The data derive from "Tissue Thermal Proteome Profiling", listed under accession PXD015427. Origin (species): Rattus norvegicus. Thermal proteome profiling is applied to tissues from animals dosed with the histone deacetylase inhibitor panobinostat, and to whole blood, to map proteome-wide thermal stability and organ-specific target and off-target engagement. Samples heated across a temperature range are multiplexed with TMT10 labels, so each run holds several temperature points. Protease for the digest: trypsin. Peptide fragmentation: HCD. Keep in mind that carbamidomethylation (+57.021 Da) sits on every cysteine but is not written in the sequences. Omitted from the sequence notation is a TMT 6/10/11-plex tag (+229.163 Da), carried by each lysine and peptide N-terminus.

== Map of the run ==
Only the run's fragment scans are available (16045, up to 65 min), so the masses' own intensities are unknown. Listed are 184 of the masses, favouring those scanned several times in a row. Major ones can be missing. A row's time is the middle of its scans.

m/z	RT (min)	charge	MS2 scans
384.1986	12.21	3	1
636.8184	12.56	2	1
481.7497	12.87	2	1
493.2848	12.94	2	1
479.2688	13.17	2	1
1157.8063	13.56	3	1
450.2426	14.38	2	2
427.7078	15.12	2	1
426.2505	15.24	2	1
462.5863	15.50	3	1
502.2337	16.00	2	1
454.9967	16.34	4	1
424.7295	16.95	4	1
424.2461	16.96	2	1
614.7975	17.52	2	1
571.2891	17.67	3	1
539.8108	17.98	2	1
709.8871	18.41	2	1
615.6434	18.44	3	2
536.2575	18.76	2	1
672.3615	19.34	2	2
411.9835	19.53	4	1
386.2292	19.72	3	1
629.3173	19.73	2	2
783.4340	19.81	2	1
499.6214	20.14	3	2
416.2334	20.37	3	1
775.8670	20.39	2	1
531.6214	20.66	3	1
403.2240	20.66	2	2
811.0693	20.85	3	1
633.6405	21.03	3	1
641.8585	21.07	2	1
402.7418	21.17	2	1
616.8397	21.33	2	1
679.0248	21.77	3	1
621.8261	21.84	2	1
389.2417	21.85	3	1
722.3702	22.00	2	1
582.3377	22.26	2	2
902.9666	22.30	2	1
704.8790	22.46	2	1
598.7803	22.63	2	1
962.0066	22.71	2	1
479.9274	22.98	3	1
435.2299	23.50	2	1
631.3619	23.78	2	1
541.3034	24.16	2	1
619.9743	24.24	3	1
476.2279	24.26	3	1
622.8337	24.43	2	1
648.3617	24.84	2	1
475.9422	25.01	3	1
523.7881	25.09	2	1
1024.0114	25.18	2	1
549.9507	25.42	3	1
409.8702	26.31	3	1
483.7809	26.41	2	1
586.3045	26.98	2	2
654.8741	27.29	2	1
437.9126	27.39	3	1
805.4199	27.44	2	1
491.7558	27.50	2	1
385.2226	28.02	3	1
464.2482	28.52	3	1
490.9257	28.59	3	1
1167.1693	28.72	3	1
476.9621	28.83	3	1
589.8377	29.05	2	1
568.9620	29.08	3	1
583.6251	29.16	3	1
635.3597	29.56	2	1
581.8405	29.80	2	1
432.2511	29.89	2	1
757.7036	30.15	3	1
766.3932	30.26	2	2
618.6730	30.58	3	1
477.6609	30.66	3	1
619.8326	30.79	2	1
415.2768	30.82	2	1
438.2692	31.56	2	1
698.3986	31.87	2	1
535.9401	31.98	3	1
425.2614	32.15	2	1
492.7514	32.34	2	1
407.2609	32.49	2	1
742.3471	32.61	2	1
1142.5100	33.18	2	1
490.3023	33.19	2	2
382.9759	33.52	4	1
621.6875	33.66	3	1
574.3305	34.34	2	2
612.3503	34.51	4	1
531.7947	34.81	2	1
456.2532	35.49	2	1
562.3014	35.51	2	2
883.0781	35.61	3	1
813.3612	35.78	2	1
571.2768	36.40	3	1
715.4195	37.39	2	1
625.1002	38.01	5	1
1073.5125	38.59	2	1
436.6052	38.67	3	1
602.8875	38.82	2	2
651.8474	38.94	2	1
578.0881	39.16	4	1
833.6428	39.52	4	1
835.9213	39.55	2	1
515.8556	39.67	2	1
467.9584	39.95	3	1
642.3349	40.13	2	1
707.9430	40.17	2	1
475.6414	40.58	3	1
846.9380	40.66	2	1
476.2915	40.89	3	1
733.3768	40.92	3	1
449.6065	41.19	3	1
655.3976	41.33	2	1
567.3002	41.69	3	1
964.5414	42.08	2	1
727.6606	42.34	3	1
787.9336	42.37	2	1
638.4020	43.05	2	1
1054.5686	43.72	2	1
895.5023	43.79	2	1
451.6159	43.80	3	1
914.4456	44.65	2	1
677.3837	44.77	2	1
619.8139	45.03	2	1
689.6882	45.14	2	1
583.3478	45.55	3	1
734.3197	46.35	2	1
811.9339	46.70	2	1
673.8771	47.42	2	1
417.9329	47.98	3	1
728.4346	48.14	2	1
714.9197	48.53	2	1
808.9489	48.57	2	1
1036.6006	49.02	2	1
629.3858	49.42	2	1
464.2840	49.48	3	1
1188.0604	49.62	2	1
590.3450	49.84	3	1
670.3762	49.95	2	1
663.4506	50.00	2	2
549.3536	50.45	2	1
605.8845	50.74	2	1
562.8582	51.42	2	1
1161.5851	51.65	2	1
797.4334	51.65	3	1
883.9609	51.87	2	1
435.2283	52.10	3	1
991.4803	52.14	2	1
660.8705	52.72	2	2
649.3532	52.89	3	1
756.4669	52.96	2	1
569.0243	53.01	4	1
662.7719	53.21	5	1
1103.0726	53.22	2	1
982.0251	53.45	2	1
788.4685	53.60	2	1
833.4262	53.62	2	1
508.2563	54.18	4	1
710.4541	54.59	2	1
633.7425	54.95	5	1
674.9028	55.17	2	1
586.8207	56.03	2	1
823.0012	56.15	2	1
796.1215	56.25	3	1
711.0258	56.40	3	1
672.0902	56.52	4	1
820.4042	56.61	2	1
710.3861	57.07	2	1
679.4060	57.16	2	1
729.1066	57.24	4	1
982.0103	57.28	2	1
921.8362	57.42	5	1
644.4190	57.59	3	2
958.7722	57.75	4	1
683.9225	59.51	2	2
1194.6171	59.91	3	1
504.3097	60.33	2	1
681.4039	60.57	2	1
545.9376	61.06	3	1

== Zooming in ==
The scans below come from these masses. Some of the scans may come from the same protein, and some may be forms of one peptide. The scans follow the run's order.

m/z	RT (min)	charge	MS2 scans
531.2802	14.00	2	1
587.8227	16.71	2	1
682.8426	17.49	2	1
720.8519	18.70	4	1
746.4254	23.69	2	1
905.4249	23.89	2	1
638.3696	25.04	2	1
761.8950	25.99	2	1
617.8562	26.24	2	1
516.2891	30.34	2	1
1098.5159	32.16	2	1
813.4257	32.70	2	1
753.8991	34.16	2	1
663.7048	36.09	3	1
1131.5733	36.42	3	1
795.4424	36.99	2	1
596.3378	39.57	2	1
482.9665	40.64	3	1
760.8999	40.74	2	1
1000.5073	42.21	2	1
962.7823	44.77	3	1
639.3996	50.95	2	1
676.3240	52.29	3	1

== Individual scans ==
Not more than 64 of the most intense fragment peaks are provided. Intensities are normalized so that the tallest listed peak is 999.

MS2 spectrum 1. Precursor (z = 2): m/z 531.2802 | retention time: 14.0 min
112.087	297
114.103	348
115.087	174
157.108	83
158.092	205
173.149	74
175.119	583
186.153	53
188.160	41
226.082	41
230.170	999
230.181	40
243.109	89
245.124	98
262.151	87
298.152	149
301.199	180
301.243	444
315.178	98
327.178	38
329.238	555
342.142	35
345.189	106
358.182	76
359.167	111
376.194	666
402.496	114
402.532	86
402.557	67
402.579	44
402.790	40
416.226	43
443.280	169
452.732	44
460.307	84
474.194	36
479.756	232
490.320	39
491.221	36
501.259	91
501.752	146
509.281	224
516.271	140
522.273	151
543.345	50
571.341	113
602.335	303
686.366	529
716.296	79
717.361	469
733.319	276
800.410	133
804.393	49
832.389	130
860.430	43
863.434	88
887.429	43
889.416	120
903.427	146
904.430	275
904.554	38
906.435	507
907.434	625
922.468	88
Peak labels: imm(R-NH3) = 112.087, y1-H2O = 157.108, y1-NH3 = 158.092, y1 = 175.119, whole tag = 230.170, y2-NH3 = 245.124, y2 = 262.151, a1 = 301.243, b1 = 329.238, y3-H2O = 358.182, y3-NH3 = 359.167, y3 = 376.194, b2 = 443.280, y4-NH3 = 474.194, y4 = 491.221, prec-H2O(2+) = 522.273, a3 = 543.345, b3 = 571.341, b4 = 686.366, y6-NH3 = 716.296, y6 = 733.319, b5 = 800.410
Peptide: VNQDNSR
Confidence in the match: secure, 99%
Source protein: Small nuclear ribonucleoprotein U11/U12 subunit 48 (Snrnp48, A0A8I6A3E2)

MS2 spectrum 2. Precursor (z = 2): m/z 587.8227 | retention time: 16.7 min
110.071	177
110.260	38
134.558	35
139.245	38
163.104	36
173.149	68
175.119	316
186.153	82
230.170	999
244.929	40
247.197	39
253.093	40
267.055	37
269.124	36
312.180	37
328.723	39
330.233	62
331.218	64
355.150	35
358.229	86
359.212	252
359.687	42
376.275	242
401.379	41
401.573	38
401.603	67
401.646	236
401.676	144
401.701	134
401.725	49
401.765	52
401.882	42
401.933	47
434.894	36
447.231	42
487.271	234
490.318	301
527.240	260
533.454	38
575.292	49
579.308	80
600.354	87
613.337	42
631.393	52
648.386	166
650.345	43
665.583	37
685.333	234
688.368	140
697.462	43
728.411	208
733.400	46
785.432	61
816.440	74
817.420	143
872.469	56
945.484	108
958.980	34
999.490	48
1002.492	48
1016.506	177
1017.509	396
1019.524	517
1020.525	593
Peak labels: y1 = 175.119, whole tag = 230.170, a1 = 330.233, b1 = 358.229, y4 = 447.231, b2 = 487.271, y5 = 575.292, prec-NH3(2+) = 579.308, b3 = 600.354, y6 = 688.368, b4 = 728.411, b5 = 785.432, y7 = 817.420, b6 = 872.469
Peptide: QELQGSQR
Confidence in the match: secure, 99%
Source protein: Ciliary rootlet coiled-coil, rootletin (Crocc, A0A8I5ZN13)

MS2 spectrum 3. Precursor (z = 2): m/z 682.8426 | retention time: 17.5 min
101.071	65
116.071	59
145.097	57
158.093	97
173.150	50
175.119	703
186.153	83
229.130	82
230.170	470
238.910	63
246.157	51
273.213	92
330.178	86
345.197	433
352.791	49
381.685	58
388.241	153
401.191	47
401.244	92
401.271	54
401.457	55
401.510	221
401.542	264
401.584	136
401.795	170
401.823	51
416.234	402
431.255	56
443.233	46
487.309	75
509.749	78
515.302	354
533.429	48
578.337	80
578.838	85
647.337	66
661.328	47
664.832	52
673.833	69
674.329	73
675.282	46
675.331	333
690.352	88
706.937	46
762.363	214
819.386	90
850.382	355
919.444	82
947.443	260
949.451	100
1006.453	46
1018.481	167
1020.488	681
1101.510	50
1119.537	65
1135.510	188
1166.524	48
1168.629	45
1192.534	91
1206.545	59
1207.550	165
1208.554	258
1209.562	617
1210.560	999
Peak labels: imm(Q) = 101.071, y1-NH3 = 158.093, y1 = 175.119, y2-NH3 = 229.130, whole tag = 230.170, y2 = 246.157, y3-NH3 = 330.178, b1 = 345.197, a2 = 388.241, b2 = 416.234, a3 = 487.309, b3 = 515.302, a4 = 647.337, prec-H2O(2+) = 673.833, prec-NH3(2+) = 674.329, b4 = 675.331, y7 = 690.352, b5 = 762.363, b6 = 819.386, y8 = 850.382, a7 = 919.444, b7 = 947.443, y9 = 949.451, b8 = 1018.481, y10 = 1020.488, b9-H2O = 1101.510, b9 = 1119.537
Peptide: DAVCSGQATAR
Confidence in the match: secure, 99%
Source protein: ATP-binding cassette sub-family A member 2 (Abca2, Q9ESR9)

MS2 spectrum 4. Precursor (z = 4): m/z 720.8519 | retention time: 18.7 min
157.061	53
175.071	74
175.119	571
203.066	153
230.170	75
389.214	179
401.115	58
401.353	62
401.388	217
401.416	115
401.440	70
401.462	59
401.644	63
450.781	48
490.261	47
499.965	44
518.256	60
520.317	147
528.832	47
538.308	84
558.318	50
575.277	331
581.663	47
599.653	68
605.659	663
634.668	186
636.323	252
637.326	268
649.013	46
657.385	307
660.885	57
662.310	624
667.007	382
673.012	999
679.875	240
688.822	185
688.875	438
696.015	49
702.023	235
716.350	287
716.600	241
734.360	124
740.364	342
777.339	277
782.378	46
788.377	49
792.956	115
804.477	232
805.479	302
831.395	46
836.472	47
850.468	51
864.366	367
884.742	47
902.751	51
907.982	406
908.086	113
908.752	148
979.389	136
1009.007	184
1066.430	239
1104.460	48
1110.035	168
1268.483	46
Peak labels: int(SS-H2O) = 157.061, int(SS) = 175.071, y1 = 175.119, int(SD) = 203.066, whole tag = 230.170, y3 = 389.214, b4(2+) = 450.781, y4 = 518.256, b5-NH3(2+) = 520.317, b5(2+) = 528.832, b11(3+) = 538.308, y5 = 575.277, b13(3+) = 605.659, b14(3+) = 634.668, b8-NH3(2+) = 660.885, y6 = 662.310, b15(3+) = 673.012, b16(3+) = 702.023, prec-H2O(4+) = 716.350, prec-NH3(4+) = 716.600, b17(3+) = 740.364, y7 = 777.339, b19(3+) = 788.377, b20(3+) = 831.395, b12(2+) = 850.468, y8 = 864.366, b22(3+) = 902.751, b13(2+) = 907.982, y9 = 979.389, b15(2+) = 1009.007, y10 = 1066.430, b17(2+) = 1110.035, y12 = 1268.483
Peptide: SKPERPPSTSSSDSDSDSGEVDR
Confidence in the match: secure, 99%
Source protein: Hepatoma-derived growth factor-related protein 2 (Hdgfl2, Q925G1)

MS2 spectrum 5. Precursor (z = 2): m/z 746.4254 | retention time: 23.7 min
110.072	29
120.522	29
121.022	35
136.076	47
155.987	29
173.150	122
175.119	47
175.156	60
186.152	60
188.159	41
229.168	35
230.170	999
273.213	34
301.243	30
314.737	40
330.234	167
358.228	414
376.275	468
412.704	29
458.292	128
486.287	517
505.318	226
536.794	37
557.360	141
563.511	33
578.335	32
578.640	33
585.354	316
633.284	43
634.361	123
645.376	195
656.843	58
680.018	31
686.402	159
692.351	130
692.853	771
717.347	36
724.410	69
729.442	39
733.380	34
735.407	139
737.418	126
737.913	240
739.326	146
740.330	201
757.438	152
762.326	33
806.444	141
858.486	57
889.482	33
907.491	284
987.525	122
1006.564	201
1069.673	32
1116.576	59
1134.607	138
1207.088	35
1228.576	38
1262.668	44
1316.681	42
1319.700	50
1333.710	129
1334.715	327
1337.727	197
Peak labels: whole tag = 230.170, a1 = 330.234, b1 = 358.228, y1 = 376.275, a2 = 458.292, b2 = 486.287, y2 = 505.318, a3 = 557.360, b3 = 585.354, y3 = 634.361, b4 = 686.402, a5 = 729.442, y4 = 735.407, prec-H2O(2+) = 737.418, prec-NH3(2+) = 737.913, b5 = 757.438, y5 = 806.444, b6 = 858.486, y6-H2O = 889.482, y6 = 907.491, b7 = 987.525, y7 = 1006.564, b8 = 1116.576
Peptide: QQVTATEEK
Confidence in the match: secure, 99%
Source protein: Ciliary rootlet coiled-coil, rootletin (Crocc, A0A8I5ZN13)

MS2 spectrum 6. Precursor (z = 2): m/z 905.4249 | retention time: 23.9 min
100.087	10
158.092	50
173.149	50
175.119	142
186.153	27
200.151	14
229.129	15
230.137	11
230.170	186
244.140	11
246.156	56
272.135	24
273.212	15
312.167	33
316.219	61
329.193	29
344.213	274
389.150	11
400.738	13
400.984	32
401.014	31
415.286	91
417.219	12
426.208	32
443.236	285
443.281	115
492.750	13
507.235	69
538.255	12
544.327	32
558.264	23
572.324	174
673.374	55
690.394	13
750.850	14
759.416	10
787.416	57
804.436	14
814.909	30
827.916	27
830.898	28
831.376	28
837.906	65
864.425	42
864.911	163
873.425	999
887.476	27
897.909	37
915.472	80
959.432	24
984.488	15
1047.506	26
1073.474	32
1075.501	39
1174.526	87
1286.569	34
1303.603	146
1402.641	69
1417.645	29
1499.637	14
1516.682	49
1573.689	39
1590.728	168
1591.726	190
Peak labels: y1-NH3 = 158.092, y1 = 175.119, y2-NH3 = 229.129, whole tag = 230.170, y2 = 246.156, a1 = 316.219, y3-CH4SO = 329.193, b1 = 344.213, int(CLD) = 389.150, a2 = 415.286, y4-CH4SO = 443.236, b2 = 443.281, y4 = 507.235, a3 = 544.327, y5-CH4SO = 558.264, b3 = 572.324, b4 = 673.374, a5 = 759.416, b5 = 787.416, y7-CH4SO = 831.376, prec-CH4SO(2+) = 873.425, a6 = 887.476, b6 = 915.472, y8-CH4SO = 959.432, a7 = 1047.506, y9-CH4SO = 1073.474, b7 = 1075.501, y10-CH4SO = 1174.526, b9 = 1303.603, y12-CH4SO = 1402.641, b10 = 1417.645
Peptide: NVETNQCLDNM[Oxidation]AR
Confidence in the match: secure, 99%
Source protein: Polypeptide N-acetylgalactosaminyltransferase 1 (Galnt1, Q10473)

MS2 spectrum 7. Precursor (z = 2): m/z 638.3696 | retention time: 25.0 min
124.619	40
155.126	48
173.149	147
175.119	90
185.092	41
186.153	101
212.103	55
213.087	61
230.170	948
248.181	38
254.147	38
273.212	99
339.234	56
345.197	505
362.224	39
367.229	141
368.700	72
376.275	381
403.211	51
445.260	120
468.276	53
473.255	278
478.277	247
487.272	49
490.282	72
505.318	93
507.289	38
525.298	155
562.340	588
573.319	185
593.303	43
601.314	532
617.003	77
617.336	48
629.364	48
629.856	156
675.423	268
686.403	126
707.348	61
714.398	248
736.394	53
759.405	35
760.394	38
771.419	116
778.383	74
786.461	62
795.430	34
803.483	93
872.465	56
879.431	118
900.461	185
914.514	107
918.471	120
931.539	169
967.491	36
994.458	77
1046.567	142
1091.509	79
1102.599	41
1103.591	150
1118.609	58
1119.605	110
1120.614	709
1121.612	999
Peak labels: whole tag = 230.170, b1 = 345.197, y1 = 376.275, a2 = 445.260, b2 = 473.255, y2 = 505.318, y3 = 562.340, a3 = 573.319, b3 = 601.314, prec-H2O(2+) = 629.364, prec-NH3(2+) = 629.856, y4 = 675.423, a4 = 686.403, b4 = 714.398, b5 = 771.419, y5-NH3 = 786.461, y5 = 803.483, a6 = 872.465, b6 = 900.461, y6-NH3 = 914.514, y6 = 931.539
Peptide: DQQIGEK
Confidence in the match: secure, 99%
Source protein: DNA replication licensing factor MCM2 (Mcm2, D3ZP96)

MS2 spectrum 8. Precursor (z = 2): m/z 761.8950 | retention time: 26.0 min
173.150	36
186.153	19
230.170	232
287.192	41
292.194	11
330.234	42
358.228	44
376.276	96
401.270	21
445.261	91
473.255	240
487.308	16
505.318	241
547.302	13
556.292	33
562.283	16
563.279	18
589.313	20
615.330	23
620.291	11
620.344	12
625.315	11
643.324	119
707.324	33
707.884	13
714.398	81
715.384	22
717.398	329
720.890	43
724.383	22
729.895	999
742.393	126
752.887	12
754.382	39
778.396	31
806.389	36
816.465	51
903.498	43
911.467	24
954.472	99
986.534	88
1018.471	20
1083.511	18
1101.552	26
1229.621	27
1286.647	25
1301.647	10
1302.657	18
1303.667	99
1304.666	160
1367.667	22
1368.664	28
Peak labels: whole tag = 230.170, b1 = 287.192, a2 = 330.234, b2 = 358.228, y1 = 376.276, a3 = 445.261, b3 = 473.255, y2-H2O = 487.308, y2 = 505.318, b4-CH4SO = 556.292, b4 = 620.291, y3 = 620.344, b5-CH4SO = 643.324, b5 = 707.324, y4 = 717.398, prec-CH4SO(2+) = 729.895, b6-CH4SO = 742.393, prec-H2O(2+) = 752.887, a6 = 778.396, b6 = 806.389, y5 = 816.465, y6 = 903.498, b8-CH4SO = 954.472, y7-CH4SO = 986.534, b8 = 1018.471, b9-CH4SO = 1083.511
Peptide: GADM[Oxidation]SVPDEK
Confidence in the match: secure, 99%
Source protein: Rabankyrin-5 (Ankfy1, D4A1J6)

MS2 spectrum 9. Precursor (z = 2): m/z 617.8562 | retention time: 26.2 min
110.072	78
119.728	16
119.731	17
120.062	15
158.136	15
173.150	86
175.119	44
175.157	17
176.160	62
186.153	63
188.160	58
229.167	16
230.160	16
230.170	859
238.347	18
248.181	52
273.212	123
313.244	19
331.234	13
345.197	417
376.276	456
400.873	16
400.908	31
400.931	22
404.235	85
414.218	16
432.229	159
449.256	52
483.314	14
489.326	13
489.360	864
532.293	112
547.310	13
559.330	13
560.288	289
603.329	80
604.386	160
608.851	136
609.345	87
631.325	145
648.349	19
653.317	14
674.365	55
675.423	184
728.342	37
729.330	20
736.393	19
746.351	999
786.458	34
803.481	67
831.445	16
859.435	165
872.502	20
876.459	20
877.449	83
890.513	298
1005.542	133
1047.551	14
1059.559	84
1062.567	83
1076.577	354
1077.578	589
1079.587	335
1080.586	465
Peak labels: whole tag = 230.170, b1 = 345.197, y1 = 376.276, a2 = 404.235, b2-H2O = 414.218, b2 = 432.229, y2 = 489.360, a3 = 532.293, b3 = 560.288, a4 = 603.329, y3 = 604.386, prec-H2O(2+) = 608.851, prec-NH3(2+) = 609.345, b4 = 631.325, y4 = 675.423, b5-H2O = 728.342, b5-NH3 = 729.330, b5 = 746.351, y5-NH3 = 786.458, y5 = 803.481, a6 = 831.445, b6 = 859.435, y6-H2O = 872.502, y6 = 890.513
Peptide: DSQADLK
Confidence in the match: secure, 99%
Source protein: Probable JmjC domain-containing histone demethylation protein 2C (Jmjd1c, A0A8I5ZN85)

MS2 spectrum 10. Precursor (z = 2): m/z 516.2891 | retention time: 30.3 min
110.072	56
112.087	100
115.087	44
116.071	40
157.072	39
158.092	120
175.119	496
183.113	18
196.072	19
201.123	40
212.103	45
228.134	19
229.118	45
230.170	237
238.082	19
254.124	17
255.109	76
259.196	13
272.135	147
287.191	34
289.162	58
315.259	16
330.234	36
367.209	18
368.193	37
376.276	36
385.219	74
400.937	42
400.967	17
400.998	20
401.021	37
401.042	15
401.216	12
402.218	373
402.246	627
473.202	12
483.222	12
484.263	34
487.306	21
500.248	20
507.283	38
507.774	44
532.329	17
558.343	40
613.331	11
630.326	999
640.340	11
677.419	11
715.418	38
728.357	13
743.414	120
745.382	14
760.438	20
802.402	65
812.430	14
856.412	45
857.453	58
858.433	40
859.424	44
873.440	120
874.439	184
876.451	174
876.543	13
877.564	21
Peak labels: imm(R-NH3) = 112.087, y1-NH3 = 158.092, y1 = 175.119, int(DL-CO) = 201.123, int(LN) = 228.134, int(DL) = 229.118, whole tag = 230.170, a1 = 259.196, y2-NH3 = 272.135, b1 = 287.191, y2 = 289.162, y3-NH3 = 385.219, b2 = 402.218, y3 = 402.246, a3 = 487.306, y4-NH3 = 500.248, prec-H2O(2+) = 507.283, prec-NH3(2+) = 507.774, y5-NH3 = 613.331, b4 = 630.326, a5 = 715.418, y6-NH3 = 728.357, b5 = 743.414, y6 = 745.382, b6 = 857.453
Peptide: GDLDLNR
Confidence in the match: probable, 90%
Source protein: Probable JmjC domain-containing histone demethylation protein 2C (Jmjd1c, A0A8I5ZN85)

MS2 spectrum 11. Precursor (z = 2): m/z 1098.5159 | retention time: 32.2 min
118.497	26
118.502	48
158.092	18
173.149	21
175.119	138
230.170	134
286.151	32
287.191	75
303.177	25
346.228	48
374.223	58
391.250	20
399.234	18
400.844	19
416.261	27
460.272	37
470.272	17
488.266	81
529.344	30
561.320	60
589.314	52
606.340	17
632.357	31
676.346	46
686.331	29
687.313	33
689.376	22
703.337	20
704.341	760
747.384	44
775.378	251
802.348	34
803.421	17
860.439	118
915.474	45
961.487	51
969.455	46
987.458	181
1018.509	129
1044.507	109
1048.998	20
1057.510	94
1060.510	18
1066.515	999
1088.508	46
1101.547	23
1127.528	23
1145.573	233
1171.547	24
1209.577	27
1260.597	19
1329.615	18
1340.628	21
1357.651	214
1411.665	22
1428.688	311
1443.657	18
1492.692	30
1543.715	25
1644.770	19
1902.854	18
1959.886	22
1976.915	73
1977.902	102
Peak labels: y1-NH3 = 158.092, y1 = 175.119, whole tag = 230.170, y2-NH3 = 286.151, b1 = 287.191, y2 = 303.177, a2 = 346.228, b2 = 374.223, y3-NH3 = 399.234, y3 = 416.261, a3 = 460.272, b3 = 488.266, y4 = 529.344, a4 = 561.320, b4 = 589.314, a5 = 676.346, b5-H2O = 686.331, b5-NH3 = 687.313, y5 = 689.376, b5 = 704.341, a6 = 747.384, b6 = 775.378, y6 = 803.421, y7 = 860.439, y8 = 961.487, b8-H2O = 969.455, b8 = 987.458, a9 = 1060.510, prec-CH4SO(2+) = 1066.515, b9 = 1088.508, y10-CH4SO = 1145.573, b10-CH4SO = 1171.547, y10 = 1209.577, y11-CH4SO = 1260.597, b12-CH4SO = 1329.615, y12-CH4SO = 1357.651, y13-CH4SO = 1428.688, b13-CH4SO = 1443.657, y13 = 1492.692, y14-CH4SO = 1543.715, y15-CH4SO = 1644.770
Peptide: GSNTDAPDTM[Oxidation]TGNCLLQR
Confidence in the match: secure, 99%
Source protein: Rabankyrin-5 (Ankfy1, D4A1J6)

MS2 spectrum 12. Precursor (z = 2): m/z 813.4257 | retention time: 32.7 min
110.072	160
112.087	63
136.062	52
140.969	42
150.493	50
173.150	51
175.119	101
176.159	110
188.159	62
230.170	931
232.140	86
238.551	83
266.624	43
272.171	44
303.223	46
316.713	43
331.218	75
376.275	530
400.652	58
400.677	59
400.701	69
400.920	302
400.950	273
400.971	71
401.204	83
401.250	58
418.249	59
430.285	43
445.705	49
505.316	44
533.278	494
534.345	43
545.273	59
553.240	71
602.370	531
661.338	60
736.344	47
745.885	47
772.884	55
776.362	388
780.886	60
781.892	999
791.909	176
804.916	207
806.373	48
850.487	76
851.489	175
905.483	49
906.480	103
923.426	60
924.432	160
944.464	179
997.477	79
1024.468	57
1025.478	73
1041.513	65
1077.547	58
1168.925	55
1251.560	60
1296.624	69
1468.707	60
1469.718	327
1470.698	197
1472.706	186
Peak labels: whole tag = 230.170, a1 = 303.223, b1 = 331.218, y1 = 376.275, b2 = 418.249, y2 = 505.316, b3 = 533.278, y3 = 602.370, b4 = 661.338, b5 = 776.362, prec-NH3(2+) = 804.916, y5 = 850.487, b6 = 923.426, b7 = 1024.468, b7+i = 1025.478
Peptide: TSDQDFTPEK
Confidence in the match: secure, 99%
Source protein: Hepatoma-derived growth factor-related protein 2 (Hdgfl2, Q925G1)

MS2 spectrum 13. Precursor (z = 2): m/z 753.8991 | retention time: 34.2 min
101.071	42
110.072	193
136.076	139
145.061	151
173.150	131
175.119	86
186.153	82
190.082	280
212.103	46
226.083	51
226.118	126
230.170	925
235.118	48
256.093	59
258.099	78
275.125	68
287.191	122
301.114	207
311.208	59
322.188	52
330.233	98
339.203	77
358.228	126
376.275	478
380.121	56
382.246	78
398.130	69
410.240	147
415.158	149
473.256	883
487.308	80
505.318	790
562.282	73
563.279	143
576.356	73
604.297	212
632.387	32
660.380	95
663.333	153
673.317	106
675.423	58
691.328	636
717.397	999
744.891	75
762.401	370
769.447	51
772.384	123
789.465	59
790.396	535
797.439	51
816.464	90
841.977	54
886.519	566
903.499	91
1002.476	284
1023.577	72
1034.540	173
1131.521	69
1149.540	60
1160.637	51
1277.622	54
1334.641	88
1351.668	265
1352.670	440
Relative to scan 8, the neutral mass is about 15.99 Da lighter. Recurring here: that scan's b1, b2, b3, y1, y2, y4, y5 and y6. Shifted by that mass: scan 8's b4 to 604.297, b5 to 691.328, b6 to 790.396, b8 to 1002.476.
Peak labels: whole tag = 230.170, b1 = 287.191, a2 = 330.233, b2 = 358.228, y1 = 376.275, b3 = 473.256, y2-H2O = 487.308, y2 = 505.318, b4 = 604.297, a5 = 663.333, b5-H2O = 673.317, b5 = 691.328, y4 = 717.397, prec-H2O(2+) = 744.891, a6 = 762.401, b6-H2O = 772.384, b6 = 790.396, y5 = 816.464, y6 = 903.499, b8 = 1002.476, y7 = 1034.540, b9 = 1131.521
Peptide: GADMSVPDEK
Confidence in the match: secure, 99%
Source protein: Rabankyrin-5 (Ankfy1, D4A1J6)

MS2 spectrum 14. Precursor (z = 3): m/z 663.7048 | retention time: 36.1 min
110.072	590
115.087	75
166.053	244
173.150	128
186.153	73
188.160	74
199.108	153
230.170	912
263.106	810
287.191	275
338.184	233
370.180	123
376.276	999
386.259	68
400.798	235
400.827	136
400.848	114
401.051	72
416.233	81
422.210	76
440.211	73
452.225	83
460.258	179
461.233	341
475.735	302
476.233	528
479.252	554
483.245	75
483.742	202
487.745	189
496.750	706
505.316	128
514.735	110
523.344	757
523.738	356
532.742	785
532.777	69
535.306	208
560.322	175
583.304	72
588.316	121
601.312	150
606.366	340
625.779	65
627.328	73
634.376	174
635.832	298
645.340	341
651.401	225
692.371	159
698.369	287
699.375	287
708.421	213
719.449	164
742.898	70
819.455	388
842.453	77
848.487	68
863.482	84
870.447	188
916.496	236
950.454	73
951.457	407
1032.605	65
Peak labels: whole tag = 230.170, y1 = 376.276, y5-NH3(2+) = 416.233, b6(2+) = 479.252, y2 = 505.316, y3 = 606.366, b9-NH3(2+) = 627.328, b9(2+) = 635.832, b10(2+) = 692.371, y4 = 719.449, b11(2+) = 742.898, y5 = 848.487, y7 = 1032.605
Peptide: QAQREDALELTEK
Confidence in the match: secure, 99%
Source protein: Similar to 2610033H07Rik protein (Predicted), isoform CRA_b (Nop14, A6IK19)

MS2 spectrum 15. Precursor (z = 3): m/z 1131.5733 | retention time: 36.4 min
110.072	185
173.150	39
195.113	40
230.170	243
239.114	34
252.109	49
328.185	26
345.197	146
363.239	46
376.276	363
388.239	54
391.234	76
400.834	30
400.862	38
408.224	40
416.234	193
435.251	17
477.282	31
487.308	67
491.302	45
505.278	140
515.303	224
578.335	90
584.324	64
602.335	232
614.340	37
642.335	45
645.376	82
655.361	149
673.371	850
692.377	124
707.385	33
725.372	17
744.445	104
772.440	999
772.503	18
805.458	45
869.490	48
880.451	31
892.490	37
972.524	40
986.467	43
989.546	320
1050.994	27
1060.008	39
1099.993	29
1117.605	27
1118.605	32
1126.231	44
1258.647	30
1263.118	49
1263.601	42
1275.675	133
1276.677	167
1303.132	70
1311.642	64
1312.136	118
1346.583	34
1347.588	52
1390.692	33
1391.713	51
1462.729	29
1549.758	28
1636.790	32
Peak labels: imm(H) = 110.072, int(PP) = 195.113, whole tag = 230.170, int(HT) = 239.114, int(NH) = 252.109, b1 = 345.197, y1 = 376.276, a2 = 388.239, int(VPPP) = 391.234, int(PPVN) = 408.224, b2 = 416.234, a3 = 487.308, y2 = 491.302, int(PPPVN) = 505.278, b3 = 515.303, y3 = 578.335, b4-H2O = 584.324, b4 = 602.335, int(PPPVNH) = 642.335, a5 = 645.376, b5-H2O = 655.361, b5 = 673.371, y4 = 692.377, b12(2+) = 707.385, a6 = 744.445, b6 = 772.440, y5 = 805.458, b7 = 869.490, y6 = 892.490, y7-NH3 = 972.524, y7 = 989.546, y8 = 1117.605, y8+i = 1118.605, y10-NH3 = 1258.647, y10 = 1275.675, y10+i = 1276.677, y11 = 1390.692
Peptide: DAVSAVPPPVNHTQDSSAN[Deamidated]GTQPSLNSDK
Confidence in the match: probable, 95%
Source protein: Serine/threonine-protein kinase 10 (Stk10, E9PTG8)

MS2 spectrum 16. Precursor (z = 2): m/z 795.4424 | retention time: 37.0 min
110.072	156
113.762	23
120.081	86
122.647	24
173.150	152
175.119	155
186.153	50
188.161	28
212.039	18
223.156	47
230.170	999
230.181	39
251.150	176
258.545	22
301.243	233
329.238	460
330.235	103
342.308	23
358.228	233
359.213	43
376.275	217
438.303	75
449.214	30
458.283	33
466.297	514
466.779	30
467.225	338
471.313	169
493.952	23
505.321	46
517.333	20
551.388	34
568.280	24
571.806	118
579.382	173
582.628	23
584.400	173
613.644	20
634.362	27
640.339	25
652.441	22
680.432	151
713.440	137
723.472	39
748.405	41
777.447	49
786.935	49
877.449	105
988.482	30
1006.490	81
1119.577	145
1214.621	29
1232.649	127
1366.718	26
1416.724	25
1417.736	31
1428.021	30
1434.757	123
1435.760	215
Peak labels: whole tag = 230.170, a1 = 330.235, b1 = 358.228, y1 = 376.275, b2 = 471.313, y2 = 505.321, b3 = 584.400, y3 = 634.362, b4 = 713.440, y4 = 748.405, prec-NH3(2+) = 786.935, y5 = 877.449, y6-H2O = 988.482, y6 = 1006.490, y7 = 1119.577, b8 = 1214.621, y8 = 1232.649
Peptide: QLLEENEEK
Confidence in the match: secure, 99%
Source protein: Inositol 1,4,5-trisphosphate-gated calcium channel ITPR1 (Itpr1, P29994)

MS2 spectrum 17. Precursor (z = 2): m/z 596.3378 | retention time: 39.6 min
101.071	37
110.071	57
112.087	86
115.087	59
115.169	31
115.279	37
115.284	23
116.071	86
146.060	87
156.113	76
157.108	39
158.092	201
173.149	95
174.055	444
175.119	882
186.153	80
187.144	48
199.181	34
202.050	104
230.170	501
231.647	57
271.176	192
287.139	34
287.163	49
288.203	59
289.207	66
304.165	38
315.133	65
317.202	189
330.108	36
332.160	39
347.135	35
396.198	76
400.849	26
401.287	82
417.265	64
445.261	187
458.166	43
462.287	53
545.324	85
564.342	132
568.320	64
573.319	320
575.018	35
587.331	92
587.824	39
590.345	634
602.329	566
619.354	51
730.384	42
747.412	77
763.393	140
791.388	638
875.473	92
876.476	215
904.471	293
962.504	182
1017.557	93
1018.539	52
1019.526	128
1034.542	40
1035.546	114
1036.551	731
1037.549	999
Peak labels: imm(Q) = 101.071, imm(R-NH3) = 112.087, y1-H2O = 157.108, y1-NH3 = 158.092, y1 = 175.119, whole tag = 230.170, y2-NH3 = 271.176, y2 = 288.203, a1 = 289.207, int(W[Dioxidation]L-CO) = 304.165, b1 = 317.202, int(W[Dioxidation]L) = 332.160, int(QW[Dioxidation]) = 347.135, y3 = 401.287, a2 = 417.265, b2 = 445.261, a3 = 545.324, b3 = 573.319, prec-H2O(2+) = 587.331, prec-NH3(2+) = 587.824, y4-NH3 = 602.329, y4 = 619.354, y5-NH3 = 730.384, y5 = 747.412, a4 = 763.393, b4 = 791.388, y6 = 875.473, a5 = 876.476, b5 = 904.471, b6 = 1017.557
Peptide: SQQW[Dioxidation]LLR
Confidence in the match: probable, 90%
Source protein: Polypeptide N-acetylgalactosaminyltransferase 1 (Galnt1, Q10473) (or a close relative)

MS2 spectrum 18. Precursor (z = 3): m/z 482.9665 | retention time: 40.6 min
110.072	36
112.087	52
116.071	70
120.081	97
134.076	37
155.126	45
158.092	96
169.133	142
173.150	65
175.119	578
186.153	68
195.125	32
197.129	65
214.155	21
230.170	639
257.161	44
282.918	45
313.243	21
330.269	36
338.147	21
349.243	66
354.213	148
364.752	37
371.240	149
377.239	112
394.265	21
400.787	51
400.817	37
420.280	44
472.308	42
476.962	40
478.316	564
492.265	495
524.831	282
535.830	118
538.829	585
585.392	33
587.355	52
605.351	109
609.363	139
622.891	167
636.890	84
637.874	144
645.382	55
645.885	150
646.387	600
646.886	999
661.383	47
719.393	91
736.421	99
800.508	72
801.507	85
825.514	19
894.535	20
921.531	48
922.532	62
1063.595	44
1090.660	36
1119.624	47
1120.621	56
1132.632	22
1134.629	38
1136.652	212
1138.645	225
Peak labels: imm(R-NH3) = 112.087, imm(F) = 120.081, y1-NH3 = 158.092, y1 = 175.119, whole tag = 230.170, y2-NH3 = 257.161, a1 = 349.243, y3-NH3 = 354.213, y4(2+) = 364.752, y3 = 371.240, b1 = 377.239, prec-H2O(3+) = 476.962, y6(2+) = 478.316, b2 = 492.265, y7(2+) = 535.830, b5(2+) = 538.829, int(LNK) = 585.392, b6(2+) = 587.355, b3 = 605.351, b7(2+) = 636.890, b4 = 719.393, y5-NH3 = 825.514
Peptide: FDLNKPVR
Confidence in the match: secure, 99%
Source protein: Rabankyrin-5 (Ankfy1, D4A1J6)

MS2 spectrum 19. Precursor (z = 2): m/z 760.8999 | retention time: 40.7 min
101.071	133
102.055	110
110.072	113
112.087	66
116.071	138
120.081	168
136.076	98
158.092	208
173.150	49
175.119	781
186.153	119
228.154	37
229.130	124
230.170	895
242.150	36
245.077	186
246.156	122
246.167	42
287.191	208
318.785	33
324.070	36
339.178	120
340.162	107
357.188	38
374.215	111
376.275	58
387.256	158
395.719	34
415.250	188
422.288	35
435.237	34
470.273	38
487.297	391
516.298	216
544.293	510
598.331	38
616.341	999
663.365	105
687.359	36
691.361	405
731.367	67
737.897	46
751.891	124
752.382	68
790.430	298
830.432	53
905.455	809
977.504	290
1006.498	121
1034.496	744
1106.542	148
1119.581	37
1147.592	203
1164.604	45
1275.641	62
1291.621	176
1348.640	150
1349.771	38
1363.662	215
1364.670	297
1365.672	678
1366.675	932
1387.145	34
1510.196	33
Peak labels: imm(Q) = 101.071, imm(E) = 102.055, imm(R-NH3) = 112.087, imm(F) = 120.081, y1-NH3 = 158.092, y1 = 175.119, y2-NH3 = 229.130, whole tag = 230.170, int(IQ) = 242.150, int(DE) = 245.077, y2 = 246.156, b1 = 287.191, y3-NH3 = 357.188, y3 = 374.215, a2 = 387.256, b2 = 415.250, y4-NH3 = 470.273, y4 = 487.297, a3 = 516.298, b3 = 544.293, y5-H2O = 598.331, y5 = 616.341, a4 = 663.365, b4 = 691.361, y6 = 731.367, prec-H2O(2+) = 751.891, prec-NH3(2+) = 752.382, b5 = 790.430, y7 = 830.432, b6 = 905.455, y8 = 977.504, a7 = 1006.498, b7 = 1034.496, y9 = 1106.542, a8 = 1119.581, b8 = 1147.592, b9 = 1275.641
Peptide: GQEFVDEIQAR
Confidence in the match: secure, 99%
Source protein: RING-type E3 ubiquitin transferase (Birc2, A0A9K3Y7W9)

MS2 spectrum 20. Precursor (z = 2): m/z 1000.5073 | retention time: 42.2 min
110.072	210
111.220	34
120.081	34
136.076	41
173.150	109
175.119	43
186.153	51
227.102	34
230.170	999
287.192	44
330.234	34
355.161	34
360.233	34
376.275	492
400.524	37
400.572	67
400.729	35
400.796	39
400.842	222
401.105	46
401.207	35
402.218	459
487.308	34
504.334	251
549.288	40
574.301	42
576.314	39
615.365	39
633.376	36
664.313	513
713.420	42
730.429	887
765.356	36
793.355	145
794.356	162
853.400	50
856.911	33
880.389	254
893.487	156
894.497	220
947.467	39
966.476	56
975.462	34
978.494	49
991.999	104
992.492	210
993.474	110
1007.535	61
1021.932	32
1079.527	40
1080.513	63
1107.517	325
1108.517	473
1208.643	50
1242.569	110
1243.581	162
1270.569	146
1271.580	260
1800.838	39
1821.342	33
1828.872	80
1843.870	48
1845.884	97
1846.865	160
Peak labels: imm(F) = 120.081, imm(Y) = 136.076, int(PE) = 227.102, whole tag = 230.170, b1 = 287.192, int(PEQ) = 355.161, y1 = 376.275, b2 = 402.218, y2-NH3 = 487.308, y2 = 504.334, b3 = 549.288, y3-H2O = 615.365, y3 = 633.376, b4 = 664.313, y4 = 730.429, a5 = 765.356, b5 = 793.355, b6 = 880.389, y5 = 893.487, b7-H2O = 975.462, prec-NH3(2+) = 991.999, prec-NH3(2+)+i = 992.492, b7 = 993.474, y6 = 1007.535, b8 = 1107.517, b9 = 1270.569
Peptide: GDFDESLNYPEQK
Confidence in the match: secure, 99%
Source protein: Vacuolar protein sorting-associated protein 29 (Vps29, B2RZ78)

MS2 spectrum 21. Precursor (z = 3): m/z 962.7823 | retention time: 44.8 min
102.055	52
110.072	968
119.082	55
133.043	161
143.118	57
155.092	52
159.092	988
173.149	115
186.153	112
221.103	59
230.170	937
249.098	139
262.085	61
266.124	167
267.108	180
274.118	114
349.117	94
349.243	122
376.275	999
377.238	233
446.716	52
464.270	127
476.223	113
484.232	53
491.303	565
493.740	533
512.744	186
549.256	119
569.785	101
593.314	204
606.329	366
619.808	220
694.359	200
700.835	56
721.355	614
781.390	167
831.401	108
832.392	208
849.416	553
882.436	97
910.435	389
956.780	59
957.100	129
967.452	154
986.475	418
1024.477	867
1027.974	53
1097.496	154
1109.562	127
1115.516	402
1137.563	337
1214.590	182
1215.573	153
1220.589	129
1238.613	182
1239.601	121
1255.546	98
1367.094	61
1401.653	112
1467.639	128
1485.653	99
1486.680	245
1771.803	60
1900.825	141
Peak labels: imm(E) = 102.055, imm(H) = 110.072, imm(C(cam)) = 133.043, imm(W) = 159.092, whole tag = 230.170, int(EH-H2O) = 249.098, int(TC) = 262.085, int(HQ) = 266.124, int(EH) = 267.108, int(SW) = 274.118, int(TCS) = 349.117, a1 = 349.243, y1 = 376.275, b1 = 377.238, b2 = 464.270, y2 = 491.303, y6(2+) = 493.740, y7-H2O(2+) = 549.256, b3 = 593.314, y3 = 606.329, b4 = 694.359, y9(2+) = 700.835, y4 = 721.355, b5 = 781.390, y5-H2O = 831.401, y5-NH3 = 832.392, y5 = 849.416, a6 = 882.436, b6 = 910.435, prec-NH3(3+) = 956.780, b7 = 967.452, y6 = 986.475, b8 = 1024.477, y7-H2O = 1097.496, a9 = 1109.562, y7 = 1115.516, b9 = 1137.563, y8 = 1214.590, b10-H2O = 1220.589, b10 = 1238.613
Peptide: FSETSEGGITCSWVEHQDDDK with an M+1 precursor
Confidence in the match: secure, 99%
Source protein: Signal transducer and activator of transcription (Stat2, Q5XI26)

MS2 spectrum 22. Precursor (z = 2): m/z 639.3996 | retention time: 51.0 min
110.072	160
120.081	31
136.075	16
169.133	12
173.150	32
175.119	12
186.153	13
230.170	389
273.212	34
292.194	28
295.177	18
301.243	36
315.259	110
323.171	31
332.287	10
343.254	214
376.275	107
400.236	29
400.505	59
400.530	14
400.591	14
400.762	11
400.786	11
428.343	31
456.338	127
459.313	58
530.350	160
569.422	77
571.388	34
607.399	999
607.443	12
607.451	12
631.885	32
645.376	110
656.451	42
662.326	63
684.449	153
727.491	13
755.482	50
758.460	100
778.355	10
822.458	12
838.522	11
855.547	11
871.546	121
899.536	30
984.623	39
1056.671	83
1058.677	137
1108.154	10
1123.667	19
Peak labels: whole tag = 230.170, a1 = 315.259, b1 = 343.254, y1 = 376.275, a2 = 428.343, b2 = 456.338, y2-CH4SO = 459.313, y3-CH4SO = 530.350, b3 = 569.422, prec-CH4SO(2+) = 607.399, y4-CH4SO = 645.376, a4 = 656.451, b4 = 684.449, a5 = 727.491, b5 = 755.482, y5-CH4SO = 758.460, y5 = 822.458, b6-CH4SO = 838.522, y6-CH4SO = 871.546
Peptide: LLLDAM[Oxidation]K
Confidence in the match: secure, 98%
Source protein: Mitochondrial inner membrane protease ATP23 (Atp23, M0R4I7)

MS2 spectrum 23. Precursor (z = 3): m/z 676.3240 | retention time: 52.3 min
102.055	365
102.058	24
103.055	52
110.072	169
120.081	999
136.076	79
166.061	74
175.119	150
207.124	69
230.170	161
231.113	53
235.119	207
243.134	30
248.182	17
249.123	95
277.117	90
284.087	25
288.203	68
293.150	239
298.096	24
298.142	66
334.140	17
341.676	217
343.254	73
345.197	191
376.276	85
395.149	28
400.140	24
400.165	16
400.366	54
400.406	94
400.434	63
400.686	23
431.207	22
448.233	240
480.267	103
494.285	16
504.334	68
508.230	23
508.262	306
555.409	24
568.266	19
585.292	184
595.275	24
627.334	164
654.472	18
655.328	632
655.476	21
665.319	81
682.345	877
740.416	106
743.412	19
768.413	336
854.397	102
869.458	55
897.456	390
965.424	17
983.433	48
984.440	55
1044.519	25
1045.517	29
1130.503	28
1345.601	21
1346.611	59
Peak labels: imm(E) = 102.055, imm(H) = 110.072, imm(F) = 120.081, imm(Y) = 136.076, y1 = 175.119, int(PH-CO) = 207.124, whole tag = 230.170, int(PH) = 235.119, int(LE) = 243.134, int(EF-CO) = 249.123, int(EF) = 277.117, y2 = 288.203, y4(2+) = 293.150, int(HC) = 298.096, int(FEG) = 334.140, y5(2+) = 341.676, b1 = 345.197, int(PHC) = 395.149, y3-NH3 = 431.207, y3 = 448.233, a2 = 480.267, int(PHCL) = 508.230, b2 = 508.262, y4-NH3 = 568.266, y4 = 585.292, a3 = 627.334, b3 = 655.328, y5-NH3 = 665.319, y5 = 682.345, a4 = 740.416, b4 = 768.413, y7 = 854.397, a5 = 869.458, b5 = 897.456, y8-H2O = 965.424, y8 = 983.433, y8+i = 984.440, b6 = 1044.519, b6+i = 1045.517, y9 = 1130.503
Peptide: DYFLEFEGDPHCLR
Confidence in the match: secure, 99%
Source protein: Guanine nucleotide-binding protein subunit alpha-13 (Gna13, Q6Q7Y5)

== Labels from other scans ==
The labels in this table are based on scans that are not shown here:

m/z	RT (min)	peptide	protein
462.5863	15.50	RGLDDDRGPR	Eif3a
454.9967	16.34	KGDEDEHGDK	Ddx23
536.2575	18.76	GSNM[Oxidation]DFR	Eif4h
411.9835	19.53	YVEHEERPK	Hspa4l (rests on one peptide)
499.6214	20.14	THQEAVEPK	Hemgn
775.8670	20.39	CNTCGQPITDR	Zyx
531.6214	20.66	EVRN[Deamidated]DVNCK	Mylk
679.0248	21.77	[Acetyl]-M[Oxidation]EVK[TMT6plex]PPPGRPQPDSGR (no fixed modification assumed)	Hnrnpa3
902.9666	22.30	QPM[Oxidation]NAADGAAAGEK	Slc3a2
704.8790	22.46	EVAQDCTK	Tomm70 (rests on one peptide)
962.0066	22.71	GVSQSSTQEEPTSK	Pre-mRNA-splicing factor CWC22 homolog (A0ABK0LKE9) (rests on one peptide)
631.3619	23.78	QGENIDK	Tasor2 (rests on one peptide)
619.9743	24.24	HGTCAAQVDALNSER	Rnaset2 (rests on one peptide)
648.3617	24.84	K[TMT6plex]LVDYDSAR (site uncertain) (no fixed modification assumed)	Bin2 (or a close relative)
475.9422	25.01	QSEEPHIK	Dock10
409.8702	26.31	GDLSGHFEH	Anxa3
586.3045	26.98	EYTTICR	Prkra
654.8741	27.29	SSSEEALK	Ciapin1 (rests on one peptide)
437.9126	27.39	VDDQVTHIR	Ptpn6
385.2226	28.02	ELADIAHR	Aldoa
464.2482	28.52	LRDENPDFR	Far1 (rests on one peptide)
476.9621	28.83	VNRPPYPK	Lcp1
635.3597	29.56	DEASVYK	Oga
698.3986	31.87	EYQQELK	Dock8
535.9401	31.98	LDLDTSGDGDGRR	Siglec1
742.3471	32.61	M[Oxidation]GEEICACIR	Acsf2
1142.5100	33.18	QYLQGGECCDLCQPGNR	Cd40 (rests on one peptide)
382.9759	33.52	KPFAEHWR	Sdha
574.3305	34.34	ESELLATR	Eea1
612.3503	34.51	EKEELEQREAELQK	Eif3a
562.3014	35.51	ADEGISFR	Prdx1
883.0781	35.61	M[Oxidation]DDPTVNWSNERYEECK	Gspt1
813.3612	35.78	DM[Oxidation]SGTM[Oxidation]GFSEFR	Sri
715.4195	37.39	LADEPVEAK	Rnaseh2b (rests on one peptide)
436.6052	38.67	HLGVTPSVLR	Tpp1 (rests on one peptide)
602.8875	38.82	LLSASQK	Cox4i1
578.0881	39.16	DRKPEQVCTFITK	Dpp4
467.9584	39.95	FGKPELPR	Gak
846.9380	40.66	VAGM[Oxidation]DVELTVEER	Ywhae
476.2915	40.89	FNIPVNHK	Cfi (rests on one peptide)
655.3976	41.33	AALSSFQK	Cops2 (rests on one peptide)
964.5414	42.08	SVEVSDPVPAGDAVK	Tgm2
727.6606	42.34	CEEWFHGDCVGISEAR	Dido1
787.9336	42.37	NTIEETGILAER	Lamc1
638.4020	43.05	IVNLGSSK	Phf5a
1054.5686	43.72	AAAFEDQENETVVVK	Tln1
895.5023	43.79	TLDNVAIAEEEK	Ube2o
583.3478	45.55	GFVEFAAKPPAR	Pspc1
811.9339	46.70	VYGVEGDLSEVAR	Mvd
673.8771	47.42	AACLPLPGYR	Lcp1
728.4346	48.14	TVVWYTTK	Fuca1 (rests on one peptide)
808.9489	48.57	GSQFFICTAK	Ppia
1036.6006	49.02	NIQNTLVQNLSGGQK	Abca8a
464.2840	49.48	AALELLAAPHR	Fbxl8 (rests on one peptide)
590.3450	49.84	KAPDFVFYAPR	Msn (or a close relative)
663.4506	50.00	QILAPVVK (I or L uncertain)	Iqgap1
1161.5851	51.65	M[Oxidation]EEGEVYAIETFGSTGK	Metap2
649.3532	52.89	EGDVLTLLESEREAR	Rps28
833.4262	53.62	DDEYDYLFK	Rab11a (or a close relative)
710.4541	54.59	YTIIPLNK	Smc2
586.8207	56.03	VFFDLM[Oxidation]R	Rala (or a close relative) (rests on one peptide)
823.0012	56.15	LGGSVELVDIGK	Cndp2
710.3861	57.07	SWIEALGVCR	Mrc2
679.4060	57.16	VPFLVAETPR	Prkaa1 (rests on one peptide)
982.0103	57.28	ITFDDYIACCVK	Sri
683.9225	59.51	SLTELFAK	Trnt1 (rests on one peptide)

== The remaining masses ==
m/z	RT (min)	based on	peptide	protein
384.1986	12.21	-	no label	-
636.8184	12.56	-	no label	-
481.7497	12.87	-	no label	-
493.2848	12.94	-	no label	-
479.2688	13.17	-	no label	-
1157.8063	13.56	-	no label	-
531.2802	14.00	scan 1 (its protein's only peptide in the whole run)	VNQDNSR	Snrnp48 (rests on one peptide)
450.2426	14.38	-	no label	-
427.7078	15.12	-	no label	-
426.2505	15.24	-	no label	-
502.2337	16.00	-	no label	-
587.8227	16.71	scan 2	QELQGSQR	Crocc
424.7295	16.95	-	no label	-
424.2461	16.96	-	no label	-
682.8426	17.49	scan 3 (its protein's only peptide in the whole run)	DAVCSGQATAR	Abca2 (rests on one peptide)
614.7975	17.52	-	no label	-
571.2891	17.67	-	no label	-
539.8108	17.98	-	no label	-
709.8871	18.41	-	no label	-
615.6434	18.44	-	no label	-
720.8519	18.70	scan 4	SKPERPPSTSSSDSDSDSGEVDR	Hdgfl2
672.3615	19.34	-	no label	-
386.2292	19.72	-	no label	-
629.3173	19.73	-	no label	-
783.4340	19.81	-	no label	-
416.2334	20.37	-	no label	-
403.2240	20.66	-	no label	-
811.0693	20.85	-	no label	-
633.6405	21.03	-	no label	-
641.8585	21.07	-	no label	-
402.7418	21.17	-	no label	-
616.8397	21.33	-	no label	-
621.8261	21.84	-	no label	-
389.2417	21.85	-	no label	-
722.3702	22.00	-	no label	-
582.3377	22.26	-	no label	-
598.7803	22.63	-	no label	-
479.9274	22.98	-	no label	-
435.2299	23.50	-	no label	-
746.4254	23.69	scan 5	QQVTATEEK	Crocc
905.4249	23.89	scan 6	NVETNQCLDNM[Oxidation]AR	Galnt1
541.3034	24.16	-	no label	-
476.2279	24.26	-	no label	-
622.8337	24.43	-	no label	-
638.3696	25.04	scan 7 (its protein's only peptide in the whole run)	DQQIGEK	Mcm2 (rests on one peptide)
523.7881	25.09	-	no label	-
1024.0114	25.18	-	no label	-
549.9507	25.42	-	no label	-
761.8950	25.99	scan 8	GADM[Oxidation]SVPDEK	Ankfy1
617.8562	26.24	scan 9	DSQADLK	Jmjd1c
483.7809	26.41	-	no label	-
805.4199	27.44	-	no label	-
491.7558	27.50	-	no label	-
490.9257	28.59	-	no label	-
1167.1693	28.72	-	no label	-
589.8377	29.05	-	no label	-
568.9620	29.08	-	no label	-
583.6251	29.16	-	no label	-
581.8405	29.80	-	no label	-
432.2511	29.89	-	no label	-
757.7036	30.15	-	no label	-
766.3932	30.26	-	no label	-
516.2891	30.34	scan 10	GDLDLNR	Jmjd1c
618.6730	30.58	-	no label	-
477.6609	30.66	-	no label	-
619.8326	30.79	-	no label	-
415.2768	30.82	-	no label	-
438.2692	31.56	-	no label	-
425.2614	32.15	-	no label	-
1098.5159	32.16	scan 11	GSNTDAPDTM[Oxidation]TGNCLLQR	Ankfy1
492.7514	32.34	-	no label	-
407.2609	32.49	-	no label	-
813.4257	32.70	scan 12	TSDQDFTPEK	Hdgfl2
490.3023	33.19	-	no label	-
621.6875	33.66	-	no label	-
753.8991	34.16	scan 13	GADMSVPDEK	Ankfy1
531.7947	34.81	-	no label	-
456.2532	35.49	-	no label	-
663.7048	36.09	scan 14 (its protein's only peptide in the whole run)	QAQREDALELTEK	Nop14 (rests on one peptide)
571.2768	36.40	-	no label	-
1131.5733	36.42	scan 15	DAVSAVPPPVNHTQDSSAN[Deamidated]GTQPSLNSDK	Stk10
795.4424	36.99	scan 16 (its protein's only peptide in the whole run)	QLLEENEEK	Itpr1 (rests on one peptide)
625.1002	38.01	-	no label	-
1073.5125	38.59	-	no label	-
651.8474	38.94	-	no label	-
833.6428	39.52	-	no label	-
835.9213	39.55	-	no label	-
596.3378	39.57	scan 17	SQQW[Dioxidation]LLR	Galnt1 (or a close relative)
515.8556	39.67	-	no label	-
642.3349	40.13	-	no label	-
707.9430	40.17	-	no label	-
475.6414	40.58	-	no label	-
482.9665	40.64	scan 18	FDLNKPVR	Ankfy1
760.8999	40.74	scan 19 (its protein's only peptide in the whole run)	GQEFVDEIQAR	Birc2 (rests on one peptide)
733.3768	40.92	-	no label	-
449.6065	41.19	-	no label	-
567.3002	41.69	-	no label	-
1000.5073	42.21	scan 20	GDFDESLNYPEQK	Vps29
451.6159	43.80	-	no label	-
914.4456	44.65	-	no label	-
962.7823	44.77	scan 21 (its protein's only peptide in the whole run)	FSETSEGGITCSWVEHQDDDK with an M+1 precursor	Stat2 (rests on one peptide)
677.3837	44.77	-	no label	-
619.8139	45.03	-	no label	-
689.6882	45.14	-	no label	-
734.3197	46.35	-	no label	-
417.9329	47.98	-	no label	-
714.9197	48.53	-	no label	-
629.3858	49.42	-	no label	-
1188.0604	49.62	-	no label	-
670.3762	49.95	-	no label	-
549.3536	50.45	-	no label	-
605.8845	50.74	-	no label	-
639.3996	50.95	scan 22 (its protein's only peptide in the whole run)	LLLDAM[Oxidation]K	Atp23 (rests on one peptide)
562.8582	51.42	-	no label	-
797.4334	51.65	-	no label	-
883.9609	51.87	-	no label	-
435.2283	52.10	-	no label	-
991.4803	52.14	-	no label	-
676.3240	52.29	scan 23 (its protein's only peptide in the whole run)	DYFLEFEGDPHCLR	Gna13 (rests on one peptide)
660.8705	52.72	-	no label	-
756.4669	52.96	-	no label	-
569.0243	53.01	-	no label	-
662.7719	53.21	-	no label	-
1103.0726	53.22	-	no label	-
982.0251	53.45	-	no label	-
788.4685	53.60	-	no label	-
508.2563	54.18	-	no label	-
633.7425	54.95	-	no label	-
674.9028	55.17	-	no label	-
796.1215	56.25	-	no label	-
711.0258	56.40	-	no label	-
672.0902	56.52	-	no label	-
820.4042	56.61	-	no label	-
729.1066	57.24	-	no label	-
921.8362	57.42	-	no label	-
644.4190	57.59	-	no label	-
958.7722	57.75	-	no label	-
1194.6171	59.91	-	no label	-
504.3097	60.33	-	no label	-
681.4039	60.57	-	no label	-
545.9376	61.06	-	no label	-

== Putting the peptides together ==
- Scans 2 and 5: 2 peptides of Ciliary rootlet coiled-coil, rootletin (Crocc, A0A8I5ZN13). These scans cover residues 955-963 and 1345-1352 of its 2015 residues.
- Scans 4 and 12: 2 peptides of Hepatoma-derived growth factor-related protein 2 (Hdgfl2, Q925G1). These scans cover residues 198-207 and 294-316 of its 669 residues.
- Scans 6 and 17: 2 peptides of Polypeptide N-acetylgalactosaminyltransferase 1 (Galnt1, Q10473). These scans cover residues 436-448 and 545-551 of its 559 residues. 1 of the peptides could also come from a close relative.
- Scans 8, 11, 13 and 18: 3 peptides of Rabankyrin-5 (Ankfy1, D4A1J6). These scans cover residues 447-464, 678-687 and 1147-1154 of its 1169 residues.
- Scans 9 and 10: 2 peptides of Probable JmjC domain-containing histone demethylation protein 2C (Jmjd1c, A0A8I5ZN85). These scans cover residues 975-981 and 1249-1255 of its 2526 residues.